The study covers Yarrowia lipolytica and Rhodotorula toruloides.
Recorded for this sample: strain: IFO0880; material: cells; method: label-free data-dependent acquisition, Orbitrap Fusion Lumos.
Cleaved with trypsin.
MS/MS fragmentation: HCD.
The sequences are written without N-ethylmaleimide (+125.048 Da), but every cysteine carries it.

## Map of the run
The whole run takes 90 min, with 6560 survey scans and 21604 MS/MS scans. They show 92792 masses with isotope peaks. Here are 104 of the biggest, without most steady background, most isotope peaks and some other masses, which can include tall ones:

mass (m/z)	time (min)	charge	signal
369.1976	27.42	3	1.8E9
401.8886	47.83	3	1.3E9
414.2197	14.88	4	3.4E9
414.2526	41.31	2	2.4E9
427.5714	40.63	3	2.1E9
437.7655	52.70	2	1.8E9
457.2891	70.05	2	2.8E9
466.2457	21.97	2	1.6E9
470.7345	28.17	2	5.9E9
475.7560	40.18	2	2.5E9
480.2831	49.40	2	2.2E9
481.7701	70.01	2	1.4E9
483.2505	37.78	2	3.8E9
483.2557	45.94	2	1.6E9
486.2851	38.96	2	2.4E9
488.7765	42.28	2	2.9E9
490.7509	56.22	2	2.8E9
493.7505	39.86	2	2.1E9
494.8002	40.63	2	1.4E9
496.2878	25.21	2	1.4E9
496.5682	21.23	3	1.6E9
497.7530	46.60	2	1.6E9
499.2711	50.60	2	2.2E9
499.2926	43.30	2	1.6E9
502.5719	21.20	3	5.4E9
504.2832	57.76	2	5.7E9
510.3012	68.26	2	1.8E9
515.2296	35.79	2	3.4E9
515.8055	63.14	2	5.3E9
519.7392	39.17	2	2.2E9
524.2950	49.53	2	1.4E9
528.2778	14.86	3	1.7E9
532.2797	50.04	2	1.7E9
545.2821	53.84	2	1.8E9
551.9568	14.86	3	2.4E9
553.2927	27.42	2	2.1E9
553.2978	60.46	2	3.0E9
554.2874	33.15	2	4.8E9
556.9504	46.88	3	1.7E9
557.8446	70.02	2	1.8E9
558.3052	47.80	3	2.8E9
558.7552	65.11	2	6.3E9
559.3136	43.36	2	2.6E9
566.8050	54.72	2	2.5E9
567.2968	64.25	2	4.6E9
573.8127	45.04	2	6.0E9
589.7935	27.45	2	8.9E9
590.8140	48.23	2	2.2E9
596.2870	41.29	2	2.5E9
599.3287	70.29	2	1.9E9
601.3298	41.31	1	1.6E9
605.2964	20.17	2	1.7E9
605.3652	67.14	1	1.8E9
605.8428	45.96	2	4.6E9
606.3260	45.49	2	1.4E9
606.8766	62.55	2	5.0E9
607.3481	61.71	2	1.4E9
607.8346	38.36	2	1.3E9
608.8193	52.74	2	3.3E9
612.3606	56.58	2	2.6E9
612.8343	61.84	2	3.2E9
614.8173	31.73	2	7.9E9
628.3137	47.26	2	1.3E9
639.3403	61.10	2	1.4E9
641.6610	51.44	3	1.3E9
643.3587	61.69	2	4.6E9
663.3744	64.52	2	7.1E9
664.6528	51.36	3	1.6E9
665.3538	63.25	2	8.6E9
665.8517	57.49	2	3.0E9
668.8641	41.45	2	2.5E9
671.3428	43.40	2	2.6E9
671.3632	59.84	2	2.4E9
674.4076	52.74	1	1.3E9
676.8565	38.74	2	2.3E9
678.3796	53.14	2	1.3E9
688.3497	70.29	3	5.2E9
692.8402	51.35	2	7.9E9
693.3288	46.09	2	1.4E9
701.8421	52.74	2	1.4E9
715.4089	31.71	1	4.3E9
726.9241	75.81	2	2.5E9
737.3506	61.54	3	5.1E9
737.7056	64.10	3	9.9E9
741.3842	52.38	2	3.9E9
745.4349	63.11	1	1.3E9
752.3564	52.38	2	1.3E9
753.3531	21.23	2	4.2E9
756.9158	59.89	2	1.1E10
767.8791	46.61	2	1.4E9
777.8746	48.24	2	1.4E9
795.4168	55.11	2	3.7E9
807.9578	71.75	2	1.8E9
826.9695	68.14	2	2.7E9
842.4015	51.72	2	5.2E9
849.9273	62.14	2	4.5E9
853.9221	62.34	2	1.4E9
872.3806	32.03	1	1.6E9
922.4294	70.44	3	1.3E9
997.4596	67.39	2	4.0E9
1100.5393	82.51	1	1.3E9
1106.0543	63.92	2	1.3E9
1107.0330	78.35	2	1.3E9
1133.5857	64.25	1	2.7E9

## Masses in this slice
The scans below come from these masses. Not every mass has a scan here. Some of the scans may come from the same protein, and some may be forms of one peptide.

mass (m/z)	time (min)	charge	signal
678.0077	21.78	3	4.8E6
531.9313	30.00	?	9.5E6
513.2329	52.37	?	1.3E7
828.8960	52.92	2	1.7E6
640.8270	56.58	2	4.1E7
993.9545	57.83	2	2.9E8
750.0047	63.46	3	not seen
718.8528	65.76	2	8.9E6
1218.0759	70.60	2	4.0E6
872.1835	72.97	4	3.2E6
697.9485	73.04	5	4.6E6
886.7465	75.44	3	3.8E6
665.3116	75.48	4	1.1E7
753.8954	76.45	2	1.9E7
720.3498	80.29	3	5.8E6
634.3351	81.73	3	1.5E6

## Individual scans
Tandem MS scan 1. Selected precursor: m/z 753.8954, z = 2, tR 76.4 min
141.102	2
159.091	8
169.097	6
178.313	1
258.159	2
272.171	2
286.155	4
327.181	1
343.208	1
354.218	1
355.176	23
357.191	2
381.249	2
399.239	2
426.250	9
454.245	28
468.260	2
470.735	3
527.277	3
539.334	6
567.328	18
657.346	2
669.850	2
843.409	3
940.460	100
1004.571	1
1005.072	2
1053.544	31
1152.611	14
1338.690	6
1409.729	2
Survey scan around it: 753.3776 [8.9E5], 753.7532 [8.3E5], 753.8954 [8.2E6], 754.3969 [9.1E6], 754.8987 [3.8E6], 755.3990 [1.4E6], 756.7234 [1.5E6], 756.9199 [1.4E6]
Peak labels: y2 +PR at 272.171, y3 +A at 343.208, y5 +QW at 657.346, y7 +GE at 843.409, y8 +P at 940.460, y8 2+ at 470.735, y9 +L at 1053.544, y9 2+ at 527.277, y10 +V at 1152.611, y11 +W at 1338.690, y11 2+ at 669.850, y12 +A at 1409.729, b2 +PA at 169.097, b3 +W at 355.176, b4 +V at 454.245, b5 +L at 567.328, a2 at 141.102, a3 at 327.181, a4 at 426.250, a5 at 539.334, internal WV-CO at 258.159, internal WV at 286.155, internal AWV at 357.191, internal WVL at 399.239, W immonium at 159.091
Suggested sequence: PAWVLPGEQWAPR
ID confidence: 99%

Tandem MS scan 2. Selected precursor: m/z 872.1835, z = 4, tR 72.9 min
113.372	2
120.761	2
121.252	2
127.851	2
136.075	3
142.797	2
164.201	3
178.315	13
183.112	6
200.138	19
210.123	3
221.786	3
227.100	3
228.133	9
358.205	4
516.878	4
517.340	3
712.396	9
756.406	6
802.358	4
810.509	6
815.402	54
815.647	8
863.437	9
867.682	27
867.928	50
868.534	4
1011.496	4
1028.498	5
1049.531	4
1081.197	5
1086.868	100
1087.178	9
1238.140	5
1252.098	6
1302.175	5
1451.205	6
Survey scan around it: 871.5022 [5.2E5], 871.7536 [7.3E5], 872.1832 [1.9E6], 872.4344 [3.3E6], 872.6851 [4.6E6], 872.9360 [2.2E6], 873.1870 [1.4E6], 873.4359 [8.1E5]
Peak labels: y3 +PNK at 358.205, y7 at 756.406, y18 2+ at 1049.531, y21 2+ +TYL at 1238.140, y22 2+ +Q at 1302.175, y25 3+ +EYH at 1011.496, y27 3+ +PE at 1086.868, y27 4+ at 815.402, b2 +QV at 228.133, b2-H2O at 210.123, a2 at 200.138, parent-H2O 4+ at 867.682, parent-NH3 4+ at 867.928, internal PE at 227.100, Y immonium at 136.075, y27 4+ iso1 at 815.647
Suggested sequence: QVPEEYHQTYLLSHQSLEYLRDPLGMPNK
ID confidence: 90%

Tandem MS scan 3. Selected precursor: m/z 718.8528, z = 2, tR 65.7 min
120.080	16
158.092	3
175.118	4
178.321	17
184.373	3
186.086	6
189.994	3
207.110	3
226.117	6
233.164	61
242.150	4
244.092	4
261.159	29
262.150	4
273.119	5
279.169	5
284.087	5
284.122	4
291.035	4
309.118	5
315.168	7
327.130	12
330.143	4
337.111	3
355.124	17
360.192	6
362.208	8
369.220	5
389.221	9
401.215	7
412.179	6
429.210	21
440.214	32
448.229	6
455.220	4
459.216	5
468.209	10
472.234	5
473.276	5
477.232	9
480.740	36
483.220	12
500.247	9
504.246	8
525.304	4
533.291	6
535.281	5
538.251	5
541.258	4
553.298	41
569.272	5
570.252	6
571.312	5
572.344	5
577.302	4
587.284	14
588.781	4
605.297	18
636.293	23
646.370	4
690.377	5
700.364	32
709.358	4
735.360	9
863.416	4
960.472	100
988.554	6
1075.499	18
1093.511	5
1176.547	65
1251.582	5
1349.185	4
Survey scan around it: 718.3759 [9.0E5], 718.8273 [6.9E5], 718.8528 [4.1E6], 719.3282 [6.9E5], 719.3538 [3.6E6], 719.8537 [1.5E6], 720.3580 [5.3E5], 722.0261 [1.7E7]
Peak labels: y1 +R at 175.118, y2 +S at 262.150, y3 +W at 448.229, y5 +GM at 636.293, y6 +V at 735.360, y7 +Q at 863.416, y8 +P at 960.472, y8 2+ at 480.740, y9 +D at 1075.499, y9 2+ at 538.251, y10 +T at 1176.547, y10 2+ at 588.781, b2 +FI at 261.159, b3 +T at 362.208, b4 +D at 477.232, y1-NH3 at 158.092, a2 at 233.164, internal PQ at 226.117, internal DPQV at 440.214, F immonium at 120.080
Suggested sequence: FITDPQVGMWSR
ID confidence: 99%

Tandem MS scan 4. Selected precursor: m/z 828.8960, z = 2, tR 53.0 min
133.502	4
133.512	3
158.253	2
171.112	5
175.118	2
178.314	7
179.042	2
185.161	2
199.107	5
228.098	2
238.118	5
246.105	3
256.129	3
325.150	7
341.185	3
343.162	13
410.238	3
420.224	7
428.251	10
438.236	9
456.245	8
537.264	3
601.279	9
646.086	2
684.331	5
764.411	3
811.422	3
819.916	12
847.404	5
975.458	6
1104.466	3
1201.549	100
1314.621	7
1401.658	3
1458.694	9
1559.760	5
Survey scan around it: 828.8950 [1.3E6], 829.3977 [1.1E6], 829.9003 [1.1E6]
Peak labels: y1 +R at 175.118, y5 at 537.264, y6 +F at 684.331, y7 +Y at 847.404, y8 +Q at 975.458, y10 +PE at 1201.549, y10 2+ at 601.279, y11 +L at 1314.621, y12 +S at 1401.658, y13 +G at 1458.694, y14 +T at 1559.760, b2 +PT at 199.107, b3 +G at 256.129, b4 +S at 343.162, b5 +L at 456.245, b3-H2O at 238.118, b4-H2O at 325.150, b5-H2O at 438.236, a2 at 171.112, a5 at 428.251
Suggested sequence: PTGSLPEQYFSTSSR
ID confidence: 99%

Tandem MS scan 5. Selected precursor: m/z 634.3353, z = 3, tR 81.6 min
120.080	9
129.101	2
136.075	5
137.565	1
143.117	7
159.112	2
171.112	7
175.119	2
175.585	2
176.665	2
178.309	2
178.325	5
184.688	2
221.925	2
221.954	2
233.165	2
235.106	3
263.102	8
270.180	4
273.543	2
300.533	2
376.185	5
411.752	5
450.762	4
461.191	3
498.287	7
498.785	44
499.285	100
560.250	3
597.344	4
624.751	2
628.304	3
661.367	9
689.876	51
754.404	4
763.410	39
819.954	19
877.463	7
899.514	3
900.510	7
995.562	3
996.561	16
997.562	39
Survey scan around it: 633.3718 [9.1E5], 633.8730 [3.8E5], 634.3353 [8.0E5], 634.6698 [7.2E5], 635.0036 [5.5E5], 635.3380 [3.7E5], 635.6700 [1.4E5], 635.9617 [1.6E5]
Peak labels: y1 +R at 175.119, y7 2+ at 411.752, y10 2+ +EEL at 597.344, y12 2+ +GA at 661.367, y13 2+ +G at 689.876, y14 2+ +F at 763.410, y15 2+ +L at 819.954, y16 2+ +D at 877.463, b2 +FD at 263.102, b3 +L at 376.185, y14-H2O 2+ at 754.404, a2 at 235.106, F immonium at 120.080
Suggested sequence: FDLFGGAEELPPSLRPR
ID confidence: 99%

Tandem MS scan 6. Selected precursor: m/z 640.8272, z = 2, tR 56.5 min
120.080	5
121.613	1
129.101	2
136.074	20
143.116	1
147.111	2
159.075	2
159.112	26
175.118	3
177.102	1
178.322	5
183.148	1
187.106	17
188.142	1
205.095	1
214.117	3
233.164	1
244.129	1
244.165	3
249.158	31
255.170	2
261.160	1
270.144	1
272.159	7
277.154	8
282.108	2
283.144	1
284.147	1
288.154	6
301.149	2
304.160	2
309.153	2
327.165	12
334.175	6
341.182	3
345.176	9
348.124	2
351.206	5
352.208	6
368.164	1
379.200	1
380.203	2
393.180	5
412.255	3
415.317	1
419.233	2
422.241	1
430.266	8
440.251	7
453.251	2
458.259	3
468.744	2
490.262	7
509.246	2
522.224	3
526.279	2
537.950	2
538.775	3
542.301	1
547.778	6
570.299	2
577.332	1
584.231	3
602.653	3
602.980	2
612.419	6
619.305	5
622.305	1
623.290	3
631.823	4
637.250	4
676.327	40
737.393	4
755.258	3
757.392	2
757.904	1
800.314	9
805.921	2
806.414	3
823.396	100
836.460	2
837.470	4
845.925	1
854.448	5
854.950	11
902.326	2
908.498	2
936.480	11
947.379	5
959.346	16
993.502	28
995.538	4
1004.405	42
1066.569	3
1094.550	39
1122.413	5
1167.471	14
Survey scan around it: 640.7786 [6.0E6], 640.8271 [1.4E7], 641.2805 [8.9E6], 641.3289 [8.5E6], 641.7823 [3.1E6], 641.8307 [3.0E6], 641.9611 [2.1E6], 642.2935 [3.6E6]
Peak labels: y1 +R at 175.118, y2 +E at 304.160, y4 +SV at 490.262, y5 +E at 619.305, y6 +G at 676.327, y7 +F at 823.396, y8 +I at 936.480, y8 2+ at 468.744, y9 +G at 993.502, y10 +T at 1094.550, y10 2+ at 547.778, b2 +SV at 187.106, b3 +T at 288.154, b4 +G at 345.176, b5 +I at 458.259, y10-H2O 2+ at 538.775, b3-H2O at 270.144, b4-H2O at 327.165, b5-H2O at 440.251, a2 at 159.112, a5 at 430.266, parent-H2O 2+ at 631.823, internal TG at 159.075, internal IF-CO at 233.164, internal IF at 261.160, internal TGI at 272.159, internal TGIF at 419.233, F immonium at 120.080
Suggested sequence: SVTGIFGESVER
ID confidence: 99%

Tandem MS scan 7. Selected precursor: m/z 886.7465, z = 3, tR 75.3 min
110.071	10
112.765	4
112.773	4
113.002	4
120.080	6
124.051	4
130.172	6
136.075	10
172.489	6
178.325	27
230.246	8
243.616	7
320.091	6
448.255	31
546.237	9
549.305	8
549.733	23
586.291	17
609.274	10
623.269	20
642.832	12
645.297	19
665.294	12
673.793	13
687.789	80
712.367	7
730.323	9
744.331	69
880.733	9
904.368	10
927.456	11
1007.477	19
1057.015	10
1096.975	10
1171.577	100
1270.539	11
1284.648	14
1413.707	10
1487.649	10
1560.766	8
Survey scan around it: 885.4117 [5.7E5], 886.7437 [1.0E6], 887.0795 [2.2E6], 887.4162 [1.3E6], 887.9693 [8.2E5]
Peak labels: y4 at 448.255, y5 +T at 549.305, y6 +Y at 712.367, y8 +TN at 927.456, y10 +PF at 1171.577, y10 2+ at 586.291, y11 +L at 1284.648, y11 2+ at 642.832, y12 +E at 1413.707, y13 +F at 1560.766, y18 2+ at 1007.477, y19 2+ +V at 1057.015, b5 at 546.237, b6 +V at 645.297, b9 +GSN[Deamidated] at 904.368, b11 2+ +GH at 549.733, b12 2+ +F at 623.269, b13 2+ +E at 687.789, b14 +L at 1487.649, b14 2+ at 744.331, b20-H2O 2+ at 1096.975, parent-H2O 3+ at 880.733, H immonium at 110.071, F immonium at 120.080, Y immonium at 136.075
Suggested sequence: SAYSHVGSN[Deamidated]GHFELPFTNYTPGFK
ID confidence: 85%

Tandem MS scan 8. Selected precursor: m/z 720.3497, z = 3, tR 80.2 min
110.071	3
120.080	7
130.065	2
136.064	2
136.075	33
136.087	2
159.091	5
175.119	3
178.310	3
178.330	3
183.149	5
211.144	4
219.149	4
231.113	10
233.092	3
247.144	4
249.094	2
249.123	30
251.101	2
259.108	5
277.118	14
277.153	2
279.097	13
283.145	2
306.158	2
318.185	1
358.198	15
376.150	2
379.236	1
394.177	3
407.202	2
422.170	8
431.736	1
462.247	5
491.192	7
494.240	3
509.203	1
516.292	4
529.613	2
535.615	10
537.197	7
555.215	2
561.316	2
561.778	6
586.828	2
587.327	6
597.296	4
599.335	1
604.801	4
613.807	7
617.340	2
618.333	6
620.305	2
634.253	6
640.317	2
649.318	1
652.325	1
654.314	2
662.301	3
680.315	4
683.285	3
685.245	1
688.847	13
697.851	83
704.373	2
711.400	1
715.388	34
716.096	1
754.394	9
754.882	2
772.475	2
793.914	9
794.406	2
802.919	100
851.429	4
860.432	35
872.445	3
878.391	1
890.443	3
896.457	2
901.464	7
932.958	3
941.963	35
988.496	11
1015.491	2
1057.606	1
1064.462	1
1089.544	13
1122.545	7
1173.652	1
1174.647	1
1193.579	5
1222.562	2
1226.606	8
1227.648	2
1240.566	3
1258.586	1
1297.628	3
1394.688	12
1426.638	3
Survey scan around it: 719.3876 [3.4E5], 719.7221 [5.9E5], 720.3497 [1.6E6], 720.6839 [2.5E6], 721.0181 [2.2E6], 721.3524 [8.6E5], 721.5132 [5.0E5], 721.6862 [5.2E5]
Peak labels: y1 +R at 175.119, y3 +TW at 462.247, y4 +V at 561.316, y5 +G at 618.333, y6 +P at 715.388, y6 2+ at 358.198, y7 +W at 901.464, y8 +S at 988.496, y9 +T at 1089.544, y10 +H at 1226.606, y10 2+ at 613.807, y11 +A at 1297.628, y11 2+ at 649.318, y12 +P at 1394.688, y12 2+ at 697.851, y13 2+ +L at 754.394, y14 2+ +P at 802.919, y15 2+ +D at 860.432, y16 2+ +Y at 941.963, y17 2+ +F at 1015.491, b2 +EF at 277.118, b4 +YD at 555.215, b11 at 1258.586, y10-H2O 2+ at 604.801, y11-H2O 2+ at 640.317, y12-H2O 2+ at 688.847, y14-H2O 2+ at 793.914, y14-NH3 2+ at 794.406, y15-H2O 2+ at 851.429, y16-H2O 2+ at 932.958, b2-H2O at 259.108, b3-H2O at 422.170, b4-H2O at 537.197, b5-H2O at 634.253, b11-H2O at 1240.566, b12-H2O at 1426.638, a2 at 249.123, internal PL-CO at 183.149, internal PL at 211.144, internal YD-CO at 251.101, internal YD at 279.097, internal PAH at 306.158, internal YDP at 376.150, internal PLPA at 379.236, internal PAHT at 407.202, internal PLPAH at 516.292, internal PLPAHT at 617.340, internal PAHTSW at 680.315, H immonium at 110.071, F immonium at 120.080, Y immonium at 136.075, W immonium at 159.091
Suggested sequence: EFYDPLPAHTSWPGVTWR
ID confidence: 99%

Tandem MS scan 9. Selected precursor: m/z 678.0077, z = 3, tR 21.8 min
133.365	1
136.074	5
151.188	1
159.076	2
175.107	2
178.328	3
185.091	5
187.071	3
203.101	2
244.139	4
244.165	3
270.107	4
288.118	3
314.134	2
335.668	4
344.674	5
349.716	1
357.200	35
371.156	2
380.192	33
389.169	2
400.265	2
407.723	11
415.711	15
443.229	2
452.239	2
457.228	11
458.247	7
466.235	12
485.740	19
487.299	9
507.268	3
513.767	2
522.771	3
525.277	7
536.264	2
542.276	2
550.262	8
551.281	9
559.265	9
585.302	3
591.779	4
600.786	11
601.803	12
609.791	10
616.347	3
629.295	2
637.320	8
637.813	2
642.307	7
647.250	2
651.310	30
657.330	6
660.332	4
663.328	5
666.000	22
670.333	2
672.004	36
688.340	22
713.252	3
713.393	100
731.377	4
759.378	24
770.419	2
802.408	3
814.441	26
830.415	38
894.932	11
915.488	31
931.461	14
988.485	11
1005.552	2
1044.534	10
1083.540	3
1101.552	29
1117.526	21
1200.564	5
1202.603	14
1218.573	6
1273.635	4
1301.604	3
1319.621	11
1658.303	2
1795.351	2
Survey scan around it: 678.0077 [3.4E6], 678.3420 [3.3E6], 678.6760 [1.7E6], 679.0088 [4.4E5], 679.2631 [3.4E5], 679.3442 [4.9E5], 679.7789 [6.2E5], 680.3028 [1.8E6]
Peak labels: y2 +PK at 244.165, y3 +R at 400.265, y4 +S at 487.299, y6 +PE at 713.393, y6 2+ at 357.200, y7 +T at 814.441, y7 2+ at 407.723, y8 +T at 915.488, y8 2+ at 458.247, y9 +E at 1044.534, y9 2+ at 522.771, y10 +G at 1101.552, y10 2+ at 551.281, y11 +T at 1202.603, y11 2+ at 601.803, y12 +A at 1273.635, y12 2+ at 637.320, b2 +RS at 244.139, b5 +PPS at 525.277, b6 +Y at 688.340, b6 2+ at 344.674, b7 +A at 759.378, b7 2+ at 380.192, b8 +A at 830.415, b8 2+ at 415.711, b9 +T at 931.461, b9 2+ at 466.235, b10 +G at 988.485, b11 +E at 1117.526, b11 2+ at 559.265, b12 +T at 1218.573, b12 2+ at 609.791, b13 +T at 1319.621, b17 2+ at 894.932, y9-H2O 2+ at 513.767, y10-H2O at 1083.540, y10-H2O 2+ at 542.276, b5-H2O at 507.268, b6-H2O at 670.333, b6-H2O 2+ at 335.668, b9-H2O 2+ at 457.228, b10-H2O 2+ at 485.740, b11-H2O 2+ at 550.262, b12-H2O at 1200.564, b12-H2O 2+ at 600.786, b13-H2O at 1301.604, b13-H2O 2+ at 651.310, parent-H2O 3+ at 672.004, internal TG at 159.076, internal TT-CO at 175.107, internal SP at 185.091, internal GE at 187.071, internal TT at 203.101, internal TGE-H2O at 270.107, internal TGE at 288.118, internal PES at 314.134, internal TGET at 389.169, Y immonium at 136.074
Suggested sequence: RSPPSYAATGETTPESRPK
ID confidence: 99%

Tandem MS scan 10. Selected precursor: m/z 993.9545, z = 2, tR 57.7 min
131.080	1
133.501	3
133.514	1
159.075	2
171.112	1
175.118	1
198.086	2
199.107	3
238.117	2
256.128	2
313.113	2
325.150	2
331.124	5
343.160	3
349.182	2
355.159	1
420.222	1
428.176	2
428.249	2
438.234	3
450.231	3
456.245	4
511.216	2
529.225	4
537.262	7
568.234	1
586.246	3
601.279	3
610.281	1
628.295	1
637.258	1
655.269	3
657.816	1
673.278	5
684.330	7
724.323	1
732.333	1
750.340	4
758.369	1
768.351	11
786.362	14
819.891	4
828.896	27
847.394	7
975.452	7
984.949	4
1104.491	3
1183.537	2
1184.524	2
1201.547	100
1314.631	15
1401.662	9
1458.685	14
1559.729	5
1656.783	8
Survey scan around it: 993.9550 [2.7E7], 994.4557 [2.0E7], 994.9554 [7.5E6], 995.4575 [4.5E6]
Compared with scan 4, this peptide measures about 330.12 Da heavier. Shared peaks include that scan's y7, y8, y10, y10 2+, y11, y12, y13 and y14. Shifted by that mass: that scan's b2 to 529.225 (b6 here), b3 to 586.246 (b7 here), b4 to 673.278 (b8 here), b5 to 786.362 (b9 here).
Peak labels: y1 +R at 175.118, y3 +SS at 349.182, y4 +T at 450.231, y5 +S at 537.262, y6 +F at 684.330, y7 +Y at 847.394, y8 +Q at 975.452, y9 +E at 1104.491, y10 +P at 1201.547, y10 2+ at 601.279, y11 +L at 1314.631, y11 2+ at 657.816, y12 +S at 1401.662, y13 +G at 1458.685, y14 +T at 1559.729, y15 +P at 1656.783, y15 2+ at 828.896, b2 +GT at 159.075, b4 +GD at 331.124, b5 +P at 428.176, b6 +T at 529.225, b7 +G at 586.246, b8 +S at 673.278, b9 +L at 786.362, y10-H2O at 1183.537, y10-NH3 at 1184.524, y15-H2O 2+ at 819.891, b3-H2O at 198.086, b4-H2O at 313.113, b6-H2O at 511.216, b7-H2O at 568.234, b8-H2O at 655.269, b9-H2O at 768.351, a2 at 131.080, a9 at 758.369, parent-H2O 2+ at 984.949, internal PT-CO at 171.112, internal PT at 199.107, internal PTG-H2O at 238.117, internal PTG at 256.128, internal PTGS at 343.160, internal PEQ at 355.159, internal PTGSL at 456.245
Suggested sequence: GTGDPTGSLPEQYFSTSSR
ID confidence: 99%

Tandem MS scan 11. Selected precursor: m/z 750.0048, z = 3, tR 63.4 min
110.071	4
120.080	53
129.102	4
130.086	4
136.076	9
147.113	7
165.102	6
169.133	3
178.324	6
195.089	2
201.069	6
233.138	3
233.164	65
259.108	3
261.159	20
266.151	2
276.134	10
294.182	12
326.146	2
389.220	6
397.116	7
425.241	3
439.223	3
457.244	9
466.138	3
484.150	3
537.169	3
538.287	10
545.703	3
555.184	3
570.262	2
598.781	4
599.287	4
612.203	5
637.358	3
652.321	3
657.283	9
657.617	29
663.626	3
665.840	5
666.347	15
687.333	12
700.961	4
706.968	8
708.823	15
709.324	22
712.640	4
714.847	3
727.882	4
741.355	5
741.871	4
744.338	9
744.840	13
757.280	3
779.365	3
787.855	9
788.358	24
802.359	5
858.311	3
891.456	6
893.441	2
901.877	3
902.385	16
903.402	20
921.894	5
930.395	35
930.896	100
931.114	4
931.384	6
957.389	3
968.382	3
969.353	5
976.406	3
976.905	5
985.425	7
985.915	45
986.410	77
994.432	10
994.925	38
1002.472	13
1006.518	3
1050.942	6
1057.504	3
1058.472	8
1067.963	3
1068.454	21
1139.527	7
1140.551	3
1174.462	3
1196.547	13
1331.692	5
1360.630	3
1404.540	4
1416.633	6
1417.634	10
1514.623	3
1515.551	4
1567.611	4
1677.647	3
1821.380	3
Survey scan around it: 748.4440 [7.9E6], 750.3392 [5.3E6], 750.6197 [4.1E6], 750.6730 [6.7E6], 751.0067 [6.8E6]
Peak labels: y1 +K at 147.113, y2 +F at 294.182, y3 +Y at 457.244, y5 +TE at 687.333, y6 +D at 802.359, y7 +T at 903.402, y8 +V at 1002.472, y9 +H at 1139.527, y9 2+ at 570.262, y10 +G at 1196.547, y10 2+ at 598.781, y12 +GY at 1416.633, y12 2+ at 708.823, y13 2+ +A at 744.338, y14 2+ +S at 787.855, y15 2+ +C at 901.877, y16 2+ +G at 930.395, y17 2+ +Q at 994.432, y18 2+ +F at 1067.963, b2 +LF at 261.159, b3 +Q at 389.220, y1-H2O at 129.102, y1-NH3 at 130.086, y16-NH3 2+ at 921.894, y17-H2O 2+ at 985.425, y17-NH3 2+ at 985.915, b5-NH3 at 657.283, a2 at 233.164, internal FQ at 276.134, H immonium at 110.071, F immonium at 120.080, Y immonium at 136.076, y10 2+ iso1 at 599.287, y12 2+ iso1 at 709.324, y13 2+ iso1 at 744.840, y17-NH3 2+ iso1 at 986.410, y12 iso1 at 1417.634
Suggested sequence: LFQGCSAGYGHVTDTEYFK
ID confidence: 99%

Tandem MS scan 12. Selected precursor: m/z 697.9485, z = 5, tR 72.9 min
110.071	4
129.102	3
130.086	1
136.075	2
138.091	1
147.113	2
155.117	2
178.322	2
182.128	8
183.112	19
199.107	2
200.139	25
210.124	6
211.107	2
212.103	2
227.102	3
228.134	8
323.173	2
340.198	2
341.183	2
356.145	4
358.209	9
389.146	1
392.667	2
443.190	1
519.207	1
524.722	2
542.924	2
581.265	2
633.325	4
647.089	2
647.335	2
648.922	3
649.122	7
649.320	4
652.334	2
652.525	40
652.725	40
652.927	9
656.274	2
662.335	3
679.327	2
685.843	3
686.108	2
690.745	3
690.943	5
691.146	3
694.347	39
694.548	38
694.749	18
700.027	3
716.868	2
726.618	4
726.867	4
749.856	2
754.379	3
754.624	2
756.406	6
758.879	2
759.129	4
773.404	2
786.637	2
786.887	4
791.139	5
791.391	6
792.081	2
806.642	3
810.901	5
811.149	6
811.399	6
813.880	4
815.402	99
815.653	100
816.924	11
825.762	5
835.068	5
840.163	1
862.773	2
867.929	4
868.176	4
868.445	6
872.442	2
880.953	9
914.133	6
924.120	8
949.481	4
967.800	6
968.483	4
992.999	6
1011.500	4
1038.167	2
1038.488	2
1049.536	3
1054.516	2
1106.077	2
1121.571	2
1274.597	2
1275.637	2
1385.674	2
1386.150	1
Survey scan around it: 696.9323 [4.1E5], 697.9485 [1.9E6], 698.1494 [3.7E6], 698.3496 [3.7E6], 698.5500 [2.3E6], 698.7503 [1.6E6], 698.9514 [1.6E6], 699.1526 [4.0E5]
The same neutral mass as scan 2, at another charge and at about the same time. Shared peaks include that scan's b2, y3, y7, y18 2+ and y25 3+.
Peak labels: y1 +K at 147.113, y3 +PN at 358.209, y7 at 756.406, y12 2+ at 716.868, y13 2+ +L at 773.404, y14 2+ +S at 816.924, y15 2+ +Q at 880.953, y16 2+ +H at 949.481, y16 3+ at 633.325, y17 2+ +S at 992.999, y17 3+ at 662.335, y18 2+ +L at 1049.536, y18 3+ at 700.027, y19 2+ +L at 1106.077, y20 3+ +Y at 792.081, y21 3+ +T at 825.762, y22 3+ +Q at 868.445, y23 3+ +H at 914.133, y24 3+ +Y at 968.483, y25 3+ +E at 1011.500, y26 3+ +E at 1054.516, y27 5+ +P at 652.525, b2 +QV at 228.134, b21 3+ at 872.442, y1-H2O at 129.102, y1-NH3 at 130.086, y3-H2O at 340.198, y3-NH3 at 341.183, b2-H2O at 210.124, b2-NH3 at 211.107, a2 at 200.139, parent-H2O 5+ at 694.347, parent-NH3 5+ at 694.548, internal PEE at 356.145, internal PEEY at 519.207, H immonium at 110.071, Y immonium at 136.075, y27 5+ iso1 at 652.725, y27 5+ iso2 at 652.927, parent-NH3 5+ iso1 at 694.749
Suggested sequence: QVPEEYHQTYLLSHQSLEYLRDPLGMPNK
ID confidence: 99%

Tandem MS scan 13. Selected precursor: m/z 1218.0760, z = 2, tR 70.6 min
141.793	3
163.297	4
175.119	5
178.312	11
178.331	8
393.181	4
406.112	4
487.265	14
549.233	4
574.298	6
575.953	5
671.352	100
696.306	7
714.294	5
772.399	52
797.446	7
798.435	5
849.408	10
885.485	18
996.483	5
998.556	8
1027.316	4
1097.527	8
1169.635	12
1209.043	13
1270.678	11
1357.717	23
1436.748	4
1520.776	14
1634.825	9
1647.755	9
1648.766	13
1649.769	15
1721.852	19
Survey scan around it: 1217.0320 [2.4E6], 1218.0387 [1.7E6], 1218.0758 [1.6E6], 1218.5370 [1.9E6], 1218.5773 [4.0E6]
Peak labels: y1 +R at 175.119, y4 +PSQ at 487.265, y5 +S at 574.298, y6 +P at 671.352, y7 +T at 772.399, y8 +L at 885.485, y11 +GNL at 1169.635, y12 +T at 1270.678, y13 +S at 1357.717, y14 +Y at 1520.776, y15 +N at 1634.825, y16 +S at 1721.852, b6-H2O at 549.233, b7-H2O at 696.306, internal SFGT at 393.181
Suggested sequence: SSSFGTFSNYSTGNLLTPSPSQR
ID confidence: 99%

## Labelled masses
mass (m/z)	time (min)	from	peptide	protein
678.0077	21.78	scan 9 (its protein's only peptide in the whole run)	RSPPSYAATGETTPESRPK	BY PROTMAP: gi|647400420|emb|CDR45856.1| RHTO0S11e05666g1_1 [Rhodosporidium toruloides] (A0A0K3CBA1) (rests on one peptide)
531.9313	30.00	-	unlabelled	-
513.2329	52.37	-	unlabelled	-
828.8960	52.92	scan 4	PTGSLPEQYFSTSSR	RHTO0S01e03818g1_1 (A0A061ALM3)
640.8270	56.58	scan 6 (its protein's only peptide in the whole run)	SVTGIFGESVER	BY PROTMAP: gi|472587140|gb|EMS24639.1| clock controlled protein [Rhodosporidium toruloides NP11] gi|647394674|emb|CDR35907.1| RHTO0S01e09890g1_1 [Rhodosporidium toruloides] (A0A0K3C6W6) (rests on one peptide)
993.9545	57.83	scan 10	GTGDPTGSLPEQYFSTSSR	RHTO0S01e03818g1_1 (A0A061ALM3)
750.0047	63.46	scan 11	LFQGCSAGYGHVTDTEYFK	RHTO0S01e03818g1_1 (A0A061ALM3)
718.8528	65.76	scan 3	FITDPQVGMWSR	sphingolipid 4-desaturase (A0A0K3CIU7)
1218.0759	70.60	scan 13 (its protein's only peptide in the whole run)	SSSFGTFSNYSTGNLLTPSPSQR	F-box domain-containing protein (A0A2S9ZYX9) (rests on one peptide)
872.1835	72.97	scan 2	QVPEEYHQTYLLSHQSLEYLRDPLGMPNK	a variant or close relative of CCR4-Not complex 3'-5'-exoribonuclease subunit Ccr4 (A0A511KBR4)
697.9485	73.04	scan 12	QVPEEYHQTYLLSHQSLEYLRDPLGMPNK	a variant or close relative of CCR4-Not complex 3'-5'-exoribonuclease subunit Ccr4 (A0A511KBR4)
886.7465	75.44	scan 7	SAYSHVGSN[Deamidated]GHFELPFTNYTPGFK	CCR4-Not complex 3'-5'-exoribonuclease subunit Ccr4 (A0A511KBR4)
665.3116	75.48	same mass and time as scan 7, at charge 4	SAYSHVGSN[Deamidated]GHFELPFTNYTPGFK	CCR4-Not complex 3'-5'-exoribonuclease subunit Ccr4 (A0A511KBR4)
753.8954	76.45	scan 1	PAWVLPGEQWAPR	sphingolipid 4-desaturase (A0A0K3CIU7)
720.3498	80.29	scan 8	EFYDPLPAHTSWPGVTWR	sphingolipid 4-desaturase (A0A0K3CIU7)
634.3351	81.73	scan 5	FDLFGGAEELPPSLRPR	sphingolipid 4-desaturase (A0A0K3CIU7)

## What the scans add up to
- Scans 1, 3, 5 and 8: 4 peptides of sphingolipid 4-desaturase (FGENESH: predicted gene_10.287, A0A0K3CIU7). These scans cover residues 11-27, 66-78 and 362-391 of its 421 residues.
- Scans 2, 7 and 12: 2 peptides of CCR4-Not complex 3'-5'-exoribonuclease subunit Ccr4 (Rt10032_c03g1422, A0A511KBR4) or of its close relatives.
- Scans 4, 10 and 11: 3 peptides of RHTO0S01e03818g1_1 (RHTO0S_01e03818g, A0A061ALM3). These scans cover residues 81-99 and 209-227 of its 374 residues.